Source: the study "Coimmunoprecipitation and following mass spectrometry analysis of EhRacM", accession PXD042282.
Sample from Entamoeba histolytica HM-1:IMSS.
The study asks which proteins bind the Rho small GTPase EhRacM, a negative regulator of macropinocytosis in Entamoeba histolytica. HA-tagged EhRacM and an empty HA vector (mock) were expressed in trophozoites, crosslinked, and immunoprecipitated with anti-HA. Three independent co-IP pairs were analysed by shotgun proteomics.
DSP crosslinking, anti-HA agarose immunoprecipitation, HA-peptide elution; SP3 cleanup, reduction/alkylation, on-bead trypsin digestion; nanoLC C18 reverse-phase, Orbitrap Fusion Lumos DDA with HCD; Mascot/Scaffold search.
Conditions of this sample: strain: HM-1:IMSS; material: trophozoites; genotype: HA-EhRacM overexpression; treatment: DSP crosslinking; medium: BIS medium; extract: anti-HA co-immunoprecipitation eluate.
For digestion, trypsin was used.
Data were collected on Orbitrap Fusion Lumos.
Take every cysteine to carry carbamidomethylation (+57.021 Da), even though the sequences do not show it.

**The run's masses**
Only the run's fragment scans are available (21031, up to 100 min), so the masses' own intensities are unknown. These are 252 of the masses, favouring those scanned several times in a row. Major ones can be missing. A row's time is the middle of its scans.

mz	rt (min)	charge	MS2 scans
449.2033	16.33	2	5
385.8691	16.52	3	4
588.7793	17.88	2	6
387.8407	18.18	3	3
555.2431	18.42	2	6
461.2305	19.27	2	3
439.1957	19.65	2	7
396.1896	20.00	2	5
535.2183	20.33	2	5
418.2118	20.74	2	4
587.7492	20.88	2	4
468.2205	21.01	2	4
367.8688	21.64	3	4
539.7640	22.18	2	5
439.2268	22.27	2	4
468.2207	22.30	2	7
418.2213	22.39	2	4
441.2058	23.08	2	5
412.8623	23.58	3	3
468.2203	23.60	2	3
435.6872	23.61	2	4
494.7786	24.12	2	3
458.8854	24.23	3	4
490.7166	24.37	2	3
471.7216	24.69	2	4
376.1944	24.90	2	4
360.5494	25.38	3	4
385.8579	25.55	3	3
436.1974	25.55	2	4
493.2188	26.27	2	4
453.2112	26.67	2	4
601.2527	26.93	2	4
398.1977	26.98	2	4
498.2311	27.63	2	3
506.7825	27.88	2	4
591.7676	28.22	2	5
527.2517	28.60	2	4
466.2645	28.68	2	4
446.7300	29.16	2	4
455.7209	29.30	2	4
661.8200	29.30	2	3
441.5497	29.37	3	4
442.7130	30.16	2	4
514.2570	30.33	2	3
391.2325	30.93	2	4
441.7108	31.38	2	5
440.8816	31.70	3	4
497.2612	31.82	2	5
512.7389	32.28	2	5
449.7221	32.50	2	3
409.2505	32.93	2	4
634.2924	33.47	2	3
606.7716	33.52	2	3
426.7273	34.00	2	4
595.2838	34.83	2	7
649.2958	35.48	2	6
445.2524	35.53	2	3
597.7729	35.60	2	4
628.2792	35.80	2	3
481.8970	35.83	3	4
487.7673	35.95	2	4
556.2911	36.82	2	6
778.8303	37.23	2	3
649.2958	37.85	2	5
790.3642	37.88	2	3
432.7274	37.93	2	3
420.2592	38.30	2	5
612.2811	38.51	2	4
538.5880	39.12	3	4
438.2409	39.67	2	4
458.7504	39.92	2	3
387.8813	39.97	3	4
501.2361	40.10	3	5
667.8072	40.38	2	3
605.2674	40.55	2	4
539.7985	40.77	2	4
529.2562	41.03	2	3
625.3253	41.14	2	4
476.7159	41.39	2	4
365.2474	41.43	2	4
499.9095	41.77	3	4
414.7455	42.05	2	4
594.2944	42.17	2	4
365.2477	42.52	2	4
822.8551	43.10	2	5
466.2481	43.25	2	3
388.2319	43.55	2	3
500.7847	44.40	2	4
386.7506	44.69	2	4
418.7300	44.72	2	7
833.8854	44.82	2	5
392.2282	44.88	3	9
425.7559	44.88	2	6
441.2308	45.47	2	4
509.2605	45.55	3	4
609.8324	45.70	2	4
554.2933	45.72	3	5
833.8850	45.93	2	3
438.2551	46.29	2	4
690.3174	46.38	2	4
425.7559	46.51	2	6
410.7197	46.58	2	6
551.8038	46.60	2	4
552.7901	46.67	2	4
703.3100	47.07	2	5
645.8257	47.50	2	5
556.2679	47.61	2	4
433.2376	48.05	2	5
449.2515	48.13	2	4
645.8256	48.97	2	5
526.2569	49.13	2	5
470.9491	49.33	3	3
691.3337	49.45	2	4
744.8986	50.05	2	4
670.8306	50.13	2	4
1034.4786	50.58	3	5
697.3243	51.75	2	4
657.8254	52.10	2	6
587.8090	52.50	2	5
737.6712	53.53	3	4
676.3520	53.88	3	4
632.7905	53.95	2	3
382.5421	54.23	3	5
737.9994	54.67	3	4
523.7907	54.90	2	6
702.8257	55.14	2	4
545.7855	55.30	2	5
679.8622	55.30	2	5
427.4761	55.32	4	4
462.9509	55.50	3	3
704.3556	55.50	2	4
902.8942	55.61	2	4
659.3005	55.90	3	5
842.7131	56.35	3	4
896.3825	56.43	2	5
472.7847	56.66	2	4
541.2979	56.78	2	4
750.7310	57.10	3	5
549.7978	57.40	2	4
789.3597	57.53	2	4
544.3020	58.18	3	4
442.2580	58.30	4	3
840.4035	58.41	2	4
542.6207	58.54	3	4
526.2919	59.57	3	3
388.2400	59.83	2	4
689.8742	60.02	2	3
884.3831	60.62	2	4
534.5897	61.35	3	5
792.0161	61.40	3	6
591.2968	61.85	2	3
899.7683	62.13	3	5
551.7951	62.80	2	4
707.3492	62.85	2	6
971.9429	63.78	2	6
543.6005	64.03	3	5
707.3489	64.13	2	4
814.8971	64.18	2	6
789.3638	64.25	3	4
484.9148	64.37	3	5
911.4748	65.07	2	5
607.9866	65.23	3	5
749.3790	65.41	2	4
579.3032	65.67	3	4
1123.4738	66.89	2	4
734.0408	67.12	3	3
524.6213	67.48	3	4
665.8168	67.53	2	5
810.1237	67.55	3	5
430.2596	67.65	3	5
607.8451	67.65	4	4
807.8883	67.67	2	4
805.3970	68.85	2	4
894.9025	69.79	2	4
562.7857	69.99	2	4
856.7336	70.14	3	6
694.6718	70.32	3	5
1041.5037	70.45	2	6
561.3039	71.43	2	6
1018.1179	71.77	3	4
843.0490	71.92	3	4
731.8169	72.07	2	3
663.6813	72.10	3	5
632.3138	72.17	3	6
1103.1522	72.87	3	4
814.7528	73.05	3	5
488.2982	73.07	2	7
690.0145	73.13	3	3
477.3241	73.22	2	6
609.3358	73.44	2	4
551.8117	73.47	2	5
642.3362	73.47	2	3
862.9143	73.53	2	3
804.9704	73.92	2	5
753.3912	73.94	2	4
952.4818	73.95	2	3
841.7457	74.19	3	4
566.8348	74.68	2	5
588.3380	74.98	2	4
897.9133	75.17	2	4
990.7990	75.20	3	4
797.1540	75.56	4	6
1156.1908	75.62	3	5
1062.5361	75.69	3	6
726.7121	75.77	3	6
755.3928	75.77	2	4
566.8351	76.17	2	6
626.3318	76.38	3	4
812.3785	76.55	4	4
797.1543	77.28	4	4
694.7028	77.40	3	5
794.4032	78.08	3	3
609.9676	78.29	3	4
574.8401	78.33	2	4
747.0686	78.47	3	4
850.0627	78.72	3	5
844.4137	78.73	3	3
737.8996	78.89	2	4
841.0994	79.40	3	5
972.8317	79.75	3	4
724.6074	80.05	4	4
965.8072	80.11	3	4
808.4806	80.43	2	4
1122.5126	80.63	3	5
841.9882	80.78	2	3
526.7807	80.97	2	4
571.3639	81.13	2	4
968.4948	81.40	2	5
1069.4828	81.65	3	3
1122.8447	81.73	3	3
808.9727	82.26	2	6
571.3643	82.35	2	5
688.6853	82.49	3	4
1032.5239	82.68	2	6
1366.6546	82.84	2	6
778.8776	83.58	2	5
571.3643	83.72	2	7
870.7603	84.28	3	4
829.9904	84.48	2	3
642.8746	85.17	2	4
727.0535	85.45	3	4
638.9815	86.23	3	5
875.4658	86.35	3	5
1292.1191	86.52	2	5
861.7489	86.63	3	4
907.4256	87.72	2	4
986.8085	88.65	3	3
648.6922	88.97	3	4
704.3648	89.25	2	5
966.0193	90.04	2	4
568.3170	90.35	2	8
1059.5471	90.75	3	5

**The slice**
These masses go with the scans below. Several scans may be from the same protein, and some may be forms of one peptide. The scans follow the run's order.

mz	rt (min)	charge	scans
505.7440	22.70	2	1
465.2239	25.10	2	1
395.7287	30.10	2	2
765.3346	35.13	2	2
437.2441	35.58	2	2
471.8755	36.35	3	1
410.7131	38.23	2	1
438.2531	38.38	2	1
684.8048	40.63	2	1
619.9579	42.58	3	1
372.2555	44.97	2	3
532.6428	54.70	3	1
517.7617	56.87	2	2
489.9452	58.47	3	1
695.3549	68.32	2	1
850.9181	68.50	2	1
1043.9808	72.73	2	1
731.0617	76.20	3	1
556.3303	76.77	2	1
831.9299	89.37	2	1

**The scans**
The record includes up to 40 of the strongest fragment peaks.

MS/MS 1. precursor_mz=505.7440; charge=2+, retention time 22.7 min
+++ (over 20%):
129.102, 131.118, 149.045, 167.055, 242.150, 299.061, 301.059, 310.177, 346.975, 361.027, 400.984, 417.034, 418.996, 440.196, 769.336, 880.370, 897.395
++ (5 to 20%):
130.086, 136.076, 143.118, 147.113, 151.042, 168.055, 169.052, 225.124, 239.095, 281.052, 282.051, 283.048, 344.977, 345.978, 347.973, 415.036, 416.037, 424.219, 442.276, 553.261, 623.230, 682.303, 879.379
Sequence: IQSEENYK (confident, 99%)
Protein: Rho guanine nucleotide exchange factor, putative (EHI_005910, C4M2M6)
What each peak is:
147.113 y1
310.177 y2
424.219 y3
553.261 y4
682.303 y5
769.336 y6
897.395 y7
242.150 b2
129.102 y1-H2O
130.086 y1-NH3
879.379 y7-H2O
880.370 y7-NH3
440.196 y7-H2O++
225.124 b2-NH3
136.076 immonium Y

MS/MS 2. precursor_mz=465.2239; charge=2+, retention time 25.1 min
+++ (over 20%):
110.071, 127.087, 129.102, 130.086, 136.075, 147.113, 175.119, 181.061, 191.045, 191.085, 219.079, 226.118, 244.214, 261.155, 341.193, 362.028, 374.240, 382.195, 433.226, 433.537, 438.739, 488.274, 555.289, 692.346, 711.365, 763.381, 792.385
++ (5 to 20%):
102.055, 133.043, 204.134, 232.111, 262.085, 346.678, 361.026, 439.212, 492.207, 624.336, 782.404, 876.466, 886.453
Sequence: M[+15.9949]ASSYINK (confident, 99%)
Protein: Rho guanine nucleotide exchange factor, putative (EHI_005910, C4M2M6)
What each peak is:
147.113 y1
261.155 y2
374.240 y3
624.336 y5
711.365 y6
782.404 y7
219.079 b2
129.102 y1-H2O
130.086 y1-NH3
492.207 b5-CH4SO
191.085 a2
433.226 precursor-CH4SO++
136.075 immonium Y
Likely also present: NM[+15.9949]CVIAHVDHGK [z=3] - y2 204.134, b2 262.085, y3 341.193, y5 555.289, y6 692.346, y7 763.381, y8 876.466

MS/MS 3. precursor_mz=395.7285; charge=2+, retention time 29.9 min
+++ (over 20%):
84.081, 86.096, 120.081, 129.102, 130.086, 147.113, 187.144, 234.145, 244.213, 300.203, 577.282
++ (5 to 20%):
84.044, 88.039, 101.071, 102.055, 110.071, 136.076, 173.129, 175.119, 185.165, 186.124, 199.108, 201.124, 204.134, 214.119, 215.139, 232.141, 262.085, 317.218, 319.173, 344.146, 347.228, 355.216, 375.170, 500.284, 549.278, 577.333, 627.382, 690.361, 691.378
Sequence: VNM[+15.9949]IIGK (confident, 99%)
Protein: Short chain dehydrogenase family protein (EHI_158310, C4M2F0)
What each peak is:
147.113 y1
204.134 y2
317.218 y3
577.333 y5
691.378 y6
214.119 b2
129.102 y1-H2O
130.086 y1-NH3
627.382 y6-CH4SO
186.124 a2
375.170 NM[+15.9949]I internal
84.081 immonium K-NH3
86.096 immonium L/I

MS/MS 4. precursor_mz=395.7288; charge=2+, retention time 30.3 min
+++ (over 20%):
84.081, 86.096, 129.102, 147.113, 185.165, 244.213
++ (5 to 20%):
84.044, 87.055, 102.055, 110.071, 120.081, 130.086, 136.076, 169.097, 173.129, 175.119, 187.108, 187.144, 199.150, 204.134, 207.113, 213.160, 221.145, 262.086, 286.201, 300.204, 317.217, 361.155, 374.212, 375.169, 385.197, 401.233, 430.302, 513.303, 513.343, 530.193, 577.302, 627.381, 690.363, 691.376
The same precursor as scan 3 and at about the same time. The peaks in common include that scan's y1, y2, y3 and y6.
Sequence: VNM[+15.9949]IIGK (confident, 99%)
Protein: Short chain dehydrogenase family protein (EHI_158310, C4M2F0)
What each peak is:
147.113 y1
204.134 y2
317.217 y3
430.302 y4
691.376 y6
361.155 b3
129.102 y1-H2O
130.086 y1-NH3
187.108 y2-NH3
627.381 y6-CH4SO
374.212 M[+15.9949]II internal
375.169 NM[+15.9949]I internal
84.081 immonium K-NH3
86.096 immonium L/I
87.055 immonium N

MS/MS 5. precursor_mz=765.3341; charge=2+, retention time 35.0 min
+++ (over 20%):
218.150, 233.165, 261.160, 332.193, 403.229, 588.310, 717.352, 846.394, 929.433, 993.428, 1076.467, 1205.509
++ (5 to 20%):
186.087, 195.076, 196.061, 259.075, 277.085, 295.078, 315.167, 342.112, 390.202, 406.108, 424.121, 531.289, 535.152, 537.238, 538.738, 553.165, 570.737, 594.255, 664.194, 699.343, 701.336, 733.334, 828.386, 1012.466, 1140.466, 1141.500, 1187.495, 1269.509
Sequence: FLEM[+15.9949]M[+15.9949]EEGQANAK (confident, 99%)
Protein: Rho guanine nucleotide exchange factor, putative (EHI_005910, C4M2M6)
What each peak is:
218.150 y2
332.193 y3
403.229 y4
531.289 y5
588.310 y6
717.352 y7
846.394 y8
993.428 y9
1140.466 y10
570.737 y10++
1269.509 y11
261.160 b2
390.202 b3
537.238 b4
315.167 y3-NH3
699.343 y7-H2O
828.386 y8-H2O
929.433 y9-CH4SO
1076.467 y10-CH4SO
538.738 y10-CH4SO++
1205.509 y11-CH4SO
233.165 a2
733.334 precursor-CH4SO++
186.087 GQ internal
259.075 EM[+15.9949]-H2O internal
277.085 EM[+15.9949] internal
295.078 M[+15.9949]M[+15.9949] internal
406.108 EM[+15.9949]M[+15.9949]-H2O internal
424.121 EM[+15.9949]M[+15.9949] internal
553.165 EM[+15.9949]M[+15.9949]E internal

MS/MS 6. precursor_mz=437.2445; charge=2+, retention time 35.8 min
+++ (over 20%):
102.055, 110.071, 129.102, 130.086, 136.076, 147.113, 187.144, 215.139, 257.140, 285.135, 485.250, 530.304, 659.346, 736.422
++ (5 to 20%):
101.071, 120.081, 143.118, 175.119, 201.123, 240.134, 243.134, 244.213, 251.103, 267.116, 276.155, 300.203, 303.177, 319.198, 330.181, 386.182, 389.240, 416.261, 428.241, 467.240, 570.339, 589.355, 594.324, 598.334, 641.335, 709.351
Sequence: TLENIAGR (confident, 99%)
Protein: Rho guanine nucleotide exchange factor, putative (EHI_005910, C4M2M6)
What each peak is:
175.119 y1
303.177 y3
416.261 y4
530.304 y5
659.346 y6
330.181 y6++
215.139 b2
257.140 y5-NH3++
641.335 y6-H2O
187.144 a2
428.241 precursor-H2O++
102.055 immonium E

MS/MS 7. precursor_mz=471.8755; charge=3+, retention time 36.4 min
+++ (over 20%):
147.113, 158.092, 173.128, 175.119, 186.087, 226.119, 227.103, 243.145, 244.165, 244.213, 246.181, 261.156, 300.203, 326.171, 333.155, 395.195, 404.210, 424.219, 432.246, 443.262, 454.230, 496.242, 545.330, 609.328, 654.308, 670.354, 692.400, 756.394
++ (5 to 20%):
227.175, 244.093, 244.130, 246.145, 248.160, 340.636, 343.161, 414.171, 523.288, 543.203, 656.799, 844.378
Sequence: M[+15.9949]DGDTAHFVYNK (confident, 99%)
Protein: Rho guanine nucleotide exchange factor, putative (EHI_005910, C4M2M6)
What each peak is:
147.113 y1
261.156 y2
424.219 y3
523.288 y4
670.354 y5
404.210 y6++
243.145 y2-H2O
244.130 y2-NH3
543.203 b6-CH4SO

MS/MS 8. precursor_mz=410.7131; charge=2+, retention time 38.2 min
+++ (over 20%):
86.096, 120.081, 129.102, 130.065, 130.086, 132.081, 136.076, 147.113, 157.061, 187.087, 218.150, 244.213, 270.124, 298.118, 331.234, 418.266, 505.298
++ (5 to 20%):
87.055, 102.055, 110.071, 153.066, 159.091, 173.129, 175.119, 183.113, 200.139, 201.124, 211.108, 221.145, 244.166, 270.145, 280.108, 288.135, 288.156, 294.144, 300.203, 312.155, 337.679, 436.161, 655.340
Sequence: EWSSIAK (confident, 99%)
Protein: Rho guanine nucleotide exchange factor, putative (EHI_005910, C4M2M6)
What each peak is:
147.113 y1
218.150 y2
331.234 y3
418.266 y4
505.298 y5
129.102 y1-H2O
130.086 y1-NH3
200.139 y2-H2O
201.124 y2-NH3
337.679 y6-NH3++
298.118 b2-H2O
102.055 a1
288.135 a2
270.145 SSI-H2O internal
288.156 SSI internal
86.096 immonium L/I
159.091 immonium W

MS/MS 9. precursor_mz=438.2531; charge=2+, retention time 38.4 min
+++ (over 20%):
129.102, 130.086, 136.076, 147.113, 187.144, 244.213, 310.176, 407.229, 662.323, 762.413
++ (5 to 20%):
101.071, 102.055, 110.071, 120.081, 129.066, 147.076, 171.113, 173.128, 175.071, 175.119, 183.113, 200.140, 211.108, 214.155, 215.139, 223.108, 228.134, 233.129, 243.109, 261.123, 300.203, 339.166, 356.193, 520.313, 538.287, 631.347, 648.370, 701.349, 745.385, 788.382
Sequence: LNQIPYK (confident, 99%)
Protein: Rho guanine nucleotide exchange factor, putative (EHI_005910, C4M2M6)
What each peak is:
147.113 y1
310.176 y2
407.229 y3
520.313 y4
648.370 y5
762.413 y6
228.134 b2
356.193 b3
129.102 y1-H2O
130.086 y1-NH3
631.347 y5-NH3
745.385 y6-NH3
211.108 b2-NH3
339.166 b3-NH3
200.140 a2
233.129 PY-CO internal
243.109 NQ internal
261.123 PY internal
101.071 immonium Q
136.076 immonium Y

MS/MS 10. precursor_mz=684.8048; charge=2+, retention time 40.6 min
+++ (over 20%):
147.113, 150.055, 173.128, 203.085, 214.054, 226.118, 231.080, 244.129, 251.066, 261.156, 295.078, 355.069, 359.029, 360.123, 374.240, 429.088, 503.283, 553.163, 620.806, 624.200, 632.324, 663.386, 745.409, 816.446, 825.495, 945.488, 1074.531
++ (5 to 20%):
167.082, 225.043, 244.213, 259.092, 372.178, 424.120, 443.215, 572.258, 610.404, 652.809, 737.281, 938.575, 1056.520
Sequence: M[+15.9949]M[+15.9949]EEAIEEINK (confident, 99%)
Protein: Rho guanine nucleotide exchange factor, putative (EHI_005910, C4M2M6)
What each peak is:
147.113 y1
261.156 y2
374.240 y3
503.283 y4
632.324 y5
745.409 y6
816.446 y7
945.488 y8
1074.531 y9
295.078 b2
424.120 b3
553.163 b4
624.200 b5
737.281 b6
244.129 y2-NH3
1056.520 y9-H2O
231.080 b2-CH4SO
360.123 b3-CH4SO
652.809 precursor-CH4SO++
259.092 EE internal
372.178 IEE internal
443.215 EEAI internal

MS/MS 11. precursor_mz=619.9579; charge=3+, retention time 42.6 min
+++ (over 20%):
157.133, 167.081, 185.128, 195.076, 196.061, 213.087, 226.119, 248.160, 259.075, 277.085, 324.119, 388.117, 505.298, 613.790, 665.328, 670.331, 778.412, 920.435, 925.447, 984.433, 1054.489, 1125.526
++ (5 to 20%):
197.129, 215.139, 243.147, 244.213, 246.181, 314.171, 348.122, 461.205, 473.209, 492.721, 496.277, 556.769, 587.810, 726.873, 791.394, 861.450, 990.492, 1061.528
Sequence: EM[+15.9949]EILNKPM[+15.9949]EDSYVK (confident, 99%)
Protein: Rho guanine nucleotide exchange factor, putative (EHI_005910, C4M2M6)
What each peak is:
246.181 y2
496.277 y4
984.433 y8
492.721 y8++
556.769 y9++
613.790 y10++
670.331 y11++
726.873 y12++
791.394 y13++
277.085 b2
920.435 y8-CH4SO
213.087 b2-CH4SO
259.075 b2-H2O
388.117 b3-H2O
Likely also present: IAEM[+15.9949]ICGSITK [z=2] - b2 185.128, y2 248.160, b3 314.171, b4 461.205, y5 505.298, y6 665.328, y7 778.412, y8 925.447, y9 1054.489, y10 1125.526

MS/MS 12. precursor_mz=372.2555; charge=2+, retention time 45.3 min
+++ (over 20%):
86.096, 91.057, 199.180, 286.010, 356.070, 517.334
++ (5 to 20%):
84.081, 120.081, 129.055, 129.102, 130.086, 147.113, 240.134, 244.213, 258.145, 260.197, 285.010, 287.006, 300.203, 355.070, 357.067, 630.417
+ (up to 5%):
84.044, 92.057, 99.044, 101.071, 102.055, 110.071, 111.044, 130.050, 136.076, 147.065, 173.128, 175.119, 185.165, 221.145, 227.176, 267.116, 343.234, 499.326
Sequence: LIGTVIK (unlikely, 35%); IIGTVLK (unlikely, 15%); ILSLGIK (unlikely, 10%); IILSGIK (unlikely, 5%); anything else (unlikely, 35%)
Protein: Rho guanine nucleotide exchange factor, putative (EHI_005910, C4M2M6), if the peptide is right
What each peak is (first sequence):
147.113 y1
260.197 y2
517.334 y5
630.417 y6
227.176 b2
129.102 y1-H2O
130.086 y1-NH3
499.326 y5-H2O
199.180 a2
240.134 GTV-H2O internal
258.145 GTV internal
84.081 immonium K-NH3
86.096 immonium L/I

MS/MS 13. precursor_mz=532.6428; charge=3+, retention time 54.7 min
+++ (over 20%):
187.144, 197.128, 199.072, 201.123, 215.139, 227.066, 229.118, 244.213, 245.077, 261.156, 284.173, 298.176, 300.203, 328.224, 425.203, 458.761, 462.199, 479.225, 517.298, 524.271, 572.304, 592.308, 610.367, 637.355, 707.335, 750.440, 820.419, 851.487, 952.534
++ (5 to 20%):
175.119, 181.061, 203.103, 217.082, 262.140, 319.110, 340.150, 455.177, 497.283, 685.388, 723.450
Sequence: KIQSDISTLINVHK (probable, 90%)
Protein: Rho guanine nucleotide exchange factor, putative (EHI_005910, C4M2M6)
What each peak is:
284.173 y2
497.283 y4
610.367 y5
723.450 y6
572.304 b5
685.388 b6
Likely also present: ITTIIVYDK [z=2] - b2 215.139, y2 262.140, y3 425.203, y4 524.271, y5 637.355, y6 750.440, y7 851.487, y8 952.534

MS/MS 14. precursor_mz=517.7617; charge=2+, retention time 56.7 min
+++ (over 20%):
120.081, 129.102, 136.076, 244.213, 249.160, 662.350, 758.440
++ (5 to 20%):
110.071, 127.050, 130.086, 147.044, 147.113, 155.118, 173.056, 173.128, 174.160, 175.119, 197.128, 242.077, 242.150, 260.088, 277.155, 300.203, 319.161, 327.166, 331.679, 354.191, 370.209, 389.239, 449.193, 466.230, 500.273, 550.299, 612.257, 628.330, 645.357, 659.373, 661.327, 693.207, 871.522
Sequence: GDSLPVFGDK (confident, 99%)
Protein: Rho guanine nucleotide exchange factor, putative (EHI_005910, C4M2M6)
What each peak is:
147.113 y1
319.161 y3
466.230 y4
662.350 y6
331.679 y6++
173.056 b2
260.088 b3
129.102 y1-H2O
130.086 y1-NH3
242.077 b3-H2O
120.081 immonium F
Likely also present: YILQQLEK [z=2] - b2 277.155, y3 389.239, y5 645.357, y6 758.440, y7 871.522

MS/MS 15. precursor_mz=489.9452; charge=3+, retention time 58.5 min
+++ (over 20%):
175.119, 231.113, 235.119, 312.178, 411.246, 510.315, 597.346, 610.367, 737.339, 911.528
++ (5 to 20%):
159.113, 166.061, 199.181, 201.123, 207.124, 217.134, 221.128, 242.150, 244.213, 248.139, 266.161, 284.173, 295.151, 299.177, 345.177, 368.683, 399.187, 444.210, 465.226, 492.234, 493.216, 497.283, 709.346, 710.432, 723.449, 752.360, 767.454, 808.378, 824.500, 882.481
Relative to scan 13, this peptide measures about 128.09 Da lighter. Shared peaks include scan 13's y2, y4, y5 and y6. Shifted by that mass: that scan's b5 to 444.210 (b4 here).
Sequence: IQSDISTLINVHK (confident, 99%)
Protein: Rho guanine nucleotide exchange factor, putative (EHI_005910, C4M2M6)
What each peak is:
284.173 y2
497.283 y4
610.367 y5
723.449 y6
824.500 y7
911.528 y8
242.150 b2
444.210 b4
266.161 y2-H2O

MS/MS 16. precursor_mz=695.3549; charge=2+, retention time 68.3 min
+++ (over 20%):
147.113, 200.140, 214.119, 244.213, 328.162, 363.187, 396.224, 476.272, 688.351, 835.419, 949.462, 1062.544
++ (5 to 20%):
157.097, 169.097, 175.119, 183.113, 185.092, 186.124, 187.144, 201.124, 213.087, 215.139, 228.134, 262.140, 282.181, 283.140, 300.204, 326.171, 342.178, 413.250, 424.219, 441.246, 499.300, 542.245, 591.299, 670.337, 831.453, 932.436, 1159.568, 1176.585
Sequence: GGVNINFPDLTDK (confident, 99%)
Protein: Short chain dehydrogenase family protein (EHI_158310, C4M2F0)
What each peak is:
147.113 y1
262.140 y2
363.187 y3
476.272 y4
591.299 y5
688.351 y6
835.419 y7
949.462 y8
1062.544 y9
1176.585 y10
214.119 b3
328.162 b4
441.246 b5
670.337 y6-H2O
932.436 y8-NH3
1159.568 y10-NH3
424.219 b5-NH3
186.124 a3
413.250 a5
157.097 GV internal
185.092 PD-CO internal
187.144 LT-CO internal
200.140 NI-CO internal
213.087 PD internal
215.139 LT internal
228.134 NI internal
326.171 PDL internal
342.178 NIN internal
542.245 PDLTD internal

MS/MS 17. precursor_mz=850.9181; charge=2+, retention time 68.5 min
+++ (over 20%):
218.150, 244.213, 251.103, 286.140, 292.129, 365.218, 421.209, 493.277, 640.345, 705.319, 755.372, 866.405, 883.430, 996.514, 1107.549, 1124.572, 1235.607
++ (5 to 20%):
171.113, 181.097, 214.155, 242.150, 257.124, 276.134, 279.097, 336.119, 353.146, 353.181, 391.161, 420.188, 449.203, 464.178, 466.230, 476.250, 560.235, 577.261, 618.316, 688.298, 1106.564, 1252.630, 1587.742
Sequence: IGDYQQLQDFQFAK (confident, 99%)
Protein: Rho guanine nucleotide exchange factor, putative (EHI_005910, C4M2M6)
What each peak is:
218.150 y2
365.218 y3
493.277 y4
640.345 y5
755.372 y6
883.430 y7
996.514 y8
1124.572 y9
1252.630 y10
1587.742 y13
171.113 b2
286.140 b3
449.203 b4
577.261 b5
705.319 b6
476.250 y4-NH3
866.405 y7-NH3
1106.564 y9-H2O
1107.549 y9-NH3
1235.607 y10-NH3
560.235 b5-NH3
688.298 b6-NH3
421.209 a4
214.155 QL-CO internal
242.150 QL internal
251.103 DY-CO internal
257.124 QQ internal
276.134 FQ internal
279.097 DY internal
292.129 YQ internal
336.119 GDY internal
391.161 QDF internal
420.188 YQQ internal
464.178 GDYQ internal

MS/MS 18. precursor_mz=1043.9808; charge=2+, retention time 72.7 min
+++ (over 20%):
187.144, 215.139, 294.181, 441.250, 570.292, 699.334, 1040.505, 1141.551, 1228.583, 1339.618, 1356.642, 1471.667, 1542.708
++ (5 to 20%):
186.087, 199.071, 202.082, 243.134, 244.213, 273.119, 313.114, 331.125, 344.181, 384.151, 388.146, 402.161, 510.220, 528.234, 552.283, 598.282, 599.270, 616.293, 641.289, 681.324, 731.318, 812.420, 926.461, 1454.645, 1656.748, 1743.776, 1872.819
Sequence: TLESNADQSTNNIEEFFK (confident, 99%)
Protein: Rho guanine nucleotide exchange factor, putative (EHI_005910, C4M2M6)
What each peak is:
294.181 y2
441.250 y3
570.292 y4
699.334 y5
812.420 y6
926.461 y7
1040.505 y8
1141.551 y9
1228.583 y10
1356.642 y11
1471.667 y12
1542.708 y13
1656.748 y14
1743.776 y15
1872.819 y16
215.139 b2
344.181 b3
616.293 b6
731.318 b7
552.283 y4-H2O
681.324 y5-H2O
1339.618 y11-NH3
1454.645 y12-NH3
528.234 b5-NH3
598.282 b6-H2O
599.270 b6-NH3
187.144 a2
186.087 NA internal
202.082 SN internal
243.134 LE internal
273.119 SNA internal
313.114 ESN-H2O internal
331.125 ESN internal
388.146 SNAD internal
402.161 ESNA internal

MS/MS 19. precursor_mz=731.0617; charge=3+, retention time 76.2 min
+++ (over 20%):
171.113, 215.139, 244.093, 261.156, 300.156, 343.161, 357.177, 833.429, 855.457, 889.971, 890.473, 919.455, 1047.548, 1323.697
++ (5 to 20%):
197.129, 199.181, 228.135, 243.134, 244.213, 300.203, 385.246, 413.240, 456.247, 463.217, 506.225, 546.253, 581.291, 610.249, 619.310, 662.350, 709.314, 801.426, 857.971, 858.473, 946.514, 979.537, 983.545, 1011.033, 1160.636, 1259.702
Sequence: GLEILNEVYLKPIVM[+15.9949]SDNK (confident, 99%)
Protein: Rho guanine nucleotide exchange factor, putative (EHI_005910, C4M2M6)
What each peak is:
261.156 y2
463.217 y4
610.249 y5
709.314 y6
919.455 y8
1047.548 y9
1160.636 y10
1323.697 y11
662.350 y11++
833.429 y14++
889.971 y15++
946.514 y16++
1011.033 y17++
171.113 b2
300.156 b3
413.240 b4
546.253 y5-CH4SO
855.457 y8-CH4SO
1259.702 y11-CH4SO
801.426 y14-CH4SO++
857.971 y15-CH4SO++
385.246 a4
215.139 LE-CO internal
228.135 LN internal
243.134 LE internal
244.093 NE internal
343.161 NEV internal
357.177 LNE internal
456.247 LNEV internal
506.225 NEVY internal
858.473 y15-CH4SO++ isotope
890.473 y15++ isotope

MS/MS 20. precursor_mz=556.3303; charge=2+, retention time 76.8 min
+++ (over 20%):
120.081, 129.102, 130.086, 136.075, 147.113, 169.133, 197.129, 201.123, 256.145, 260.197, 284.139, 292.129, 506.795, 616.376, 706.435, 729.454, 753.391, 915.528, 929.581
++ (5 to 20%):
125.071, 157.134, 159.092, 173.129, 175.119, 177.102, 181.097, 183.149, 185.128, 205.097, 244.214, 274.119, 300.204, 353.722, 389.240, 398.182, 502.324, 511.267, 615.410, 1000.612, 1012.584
Sequence: VPWNLLEIK (confident, 99%)
Protein: Nucleolar GTP-binding protein 2 (EHI_164370, C4M1R9)
What each peak is:
147.113 y1
260.197 y2
389.240 y3
502.324 y4
615.410 y5
729.454 y6
915.528 y7
1012.584 y8
506.795 y8++
197.129 b2
129.102 y1-H2O
130.086 y1-NH3
169.133 a2
256.145 PW-CO internal
284.139 PW internal
398.182 PWN internal
511.267 PWNL internal
753.391 PWNLLE internal
159.092 immonium W

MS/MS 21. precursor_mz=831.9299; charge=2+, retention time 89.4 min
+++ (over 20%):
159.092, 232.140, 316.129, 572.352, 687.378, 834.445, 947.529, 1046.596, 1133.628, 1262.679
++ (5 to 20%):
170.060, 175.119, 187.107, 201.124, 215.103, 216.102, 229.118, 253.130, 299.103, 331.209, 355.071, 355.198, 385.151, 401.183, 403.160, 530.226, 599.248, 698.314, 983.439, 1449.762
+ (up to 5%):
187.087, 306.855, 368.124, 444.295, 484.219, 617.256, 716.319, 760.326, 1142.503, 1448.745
Sequence: DVWESVLFDQIVGR (confident, 99%)
Protein: Rho guanine nucleotide exchange factor, putative (EHI_005910, C4M2M6)
What each peak is:
175.119 y1
232.140 y2
331.209 y3
444.295 y4
572.352 y5
687.378 y6
834.445 y7
947.529 y8
1046.596 y9
1133.628 y10
1262.679 y11
1448.745 y12
215.103 b2
401.183 b3
530.226 b4
617.256 b5
716.319 b6
599.248 b5-H2O
698.314 b6-H2O
187.107 a2
316.129 WE internal
385.151 WES-H2O internal
403.160 WES internal
159.092 immonium W

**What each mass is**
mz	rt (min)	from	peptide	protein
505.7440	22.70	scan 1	IQSEENYK	Rho guanine nucleotide exchange factor, putative (C4M2M6)
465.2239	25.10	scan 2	M[+15.9949]ASSYINK	Rho guanine nucleotide exchange factor, putative (C4M2M6)
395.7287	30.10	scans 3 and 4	VNM[+15.9949]IIGK	Short chain dehydrogenase family protein (C4M2F0)
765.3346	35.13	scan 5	FLEM[+15.9949]M[+15.9949]EEGQANAK	Rho guanine nucleotide exchange factor, putative (C4M2M6)
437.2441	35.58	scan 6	TLENIAGR	Rho guanine nucleotide exchange factor, putative (C4M2M6)
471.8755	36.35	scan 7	M[+15.9949]DGDTAHFVYNK	Rho guanine nucleotide exchange factor, putative (C4M2M6)
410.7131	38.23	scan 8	EWSSIAK	Rho guanine nucleotide exchange factor, putative (C4M2M6)
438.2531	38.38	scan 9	LNQIPYK	Rho guanine nucleotide exchange factor, putative (C4M2M6)
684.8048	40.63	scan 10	M[+15.9949]M[+15.9949]EEAIEEINK	Rho guanine nucleotide exchange factor, putative (C4M2M6)
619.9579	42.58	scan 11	EM[+15.9949]EILNKPM[+15.9949]EDSYVK	Rho guanine nucleotide exchange factor, putative (C4M2M6)
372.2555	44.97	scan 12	LIGTVIK (only a guess)	Rho guanine nucleotide exchange factor, putative (C4M2M6), if the peptide is right
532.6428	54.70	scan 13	KIQSDISTLINVHK	Rho guanine nucleotide exchange factor, putative (C4M2M6)
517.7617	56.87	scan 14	GDSLPVFGDK	Rho guanine nucleotide exchange factor, putative (C4M2M6)
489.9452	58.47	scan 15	IQSDISTLINVHK	Rho guanine nucleotide exchange factor, putative (C4M2M6)
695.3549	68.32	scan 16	GGVNINFPDLTDK	Short chain dehydrogenase family protein (C4M2F0)
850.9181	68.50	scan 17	IGDYQQLQDFQFAK	Rho guanine nucleotide exchange factor, putative (C4M2M6)
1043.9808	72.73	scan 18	TLESNADQSTNNIEEFFK	Rho guanine nucleotide exchange factor, putative (C4M2M6)
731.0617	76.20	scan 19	GLEILNEVYLKPIVM[+15.9949]SDNK	Rho guanine nucleotide exchange factor, putative (C4M2M6)
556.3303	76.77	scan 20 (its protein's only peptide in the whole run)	VPWNLLEIK	Nucleolar GTP-binding protein 2 (C4M1R9) (rests on one peptide)
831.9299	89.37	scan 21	DVWESVLFDQIVGR	Rho guanine nucleotide exchange factor, putative (C4M2M6)

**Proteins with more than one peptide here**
- Scans 1, 2, 5, 6, 7, 8, 9, 10, 11, 13, 14, 15, 17, 18, 19 and 21: 16 peptides of Rho guanine nucleotide exchange factor, putative (EHI_005910, C4M2M6). These scans cover residues 37-51, 122-161, 163-185, 195-202, 298-305, 373-384, 448-461, 464-471, 525-542, 824-848 and 877-883 of its 921 residues. Scan 12 may belong here too.
- Scans 3, 4 and 16: 2 peptides of Short chain dehydrogenase family protein (EHI_158310, C4M2F0). These scans cover residues 24-36 and 75-81 of its 311 residues.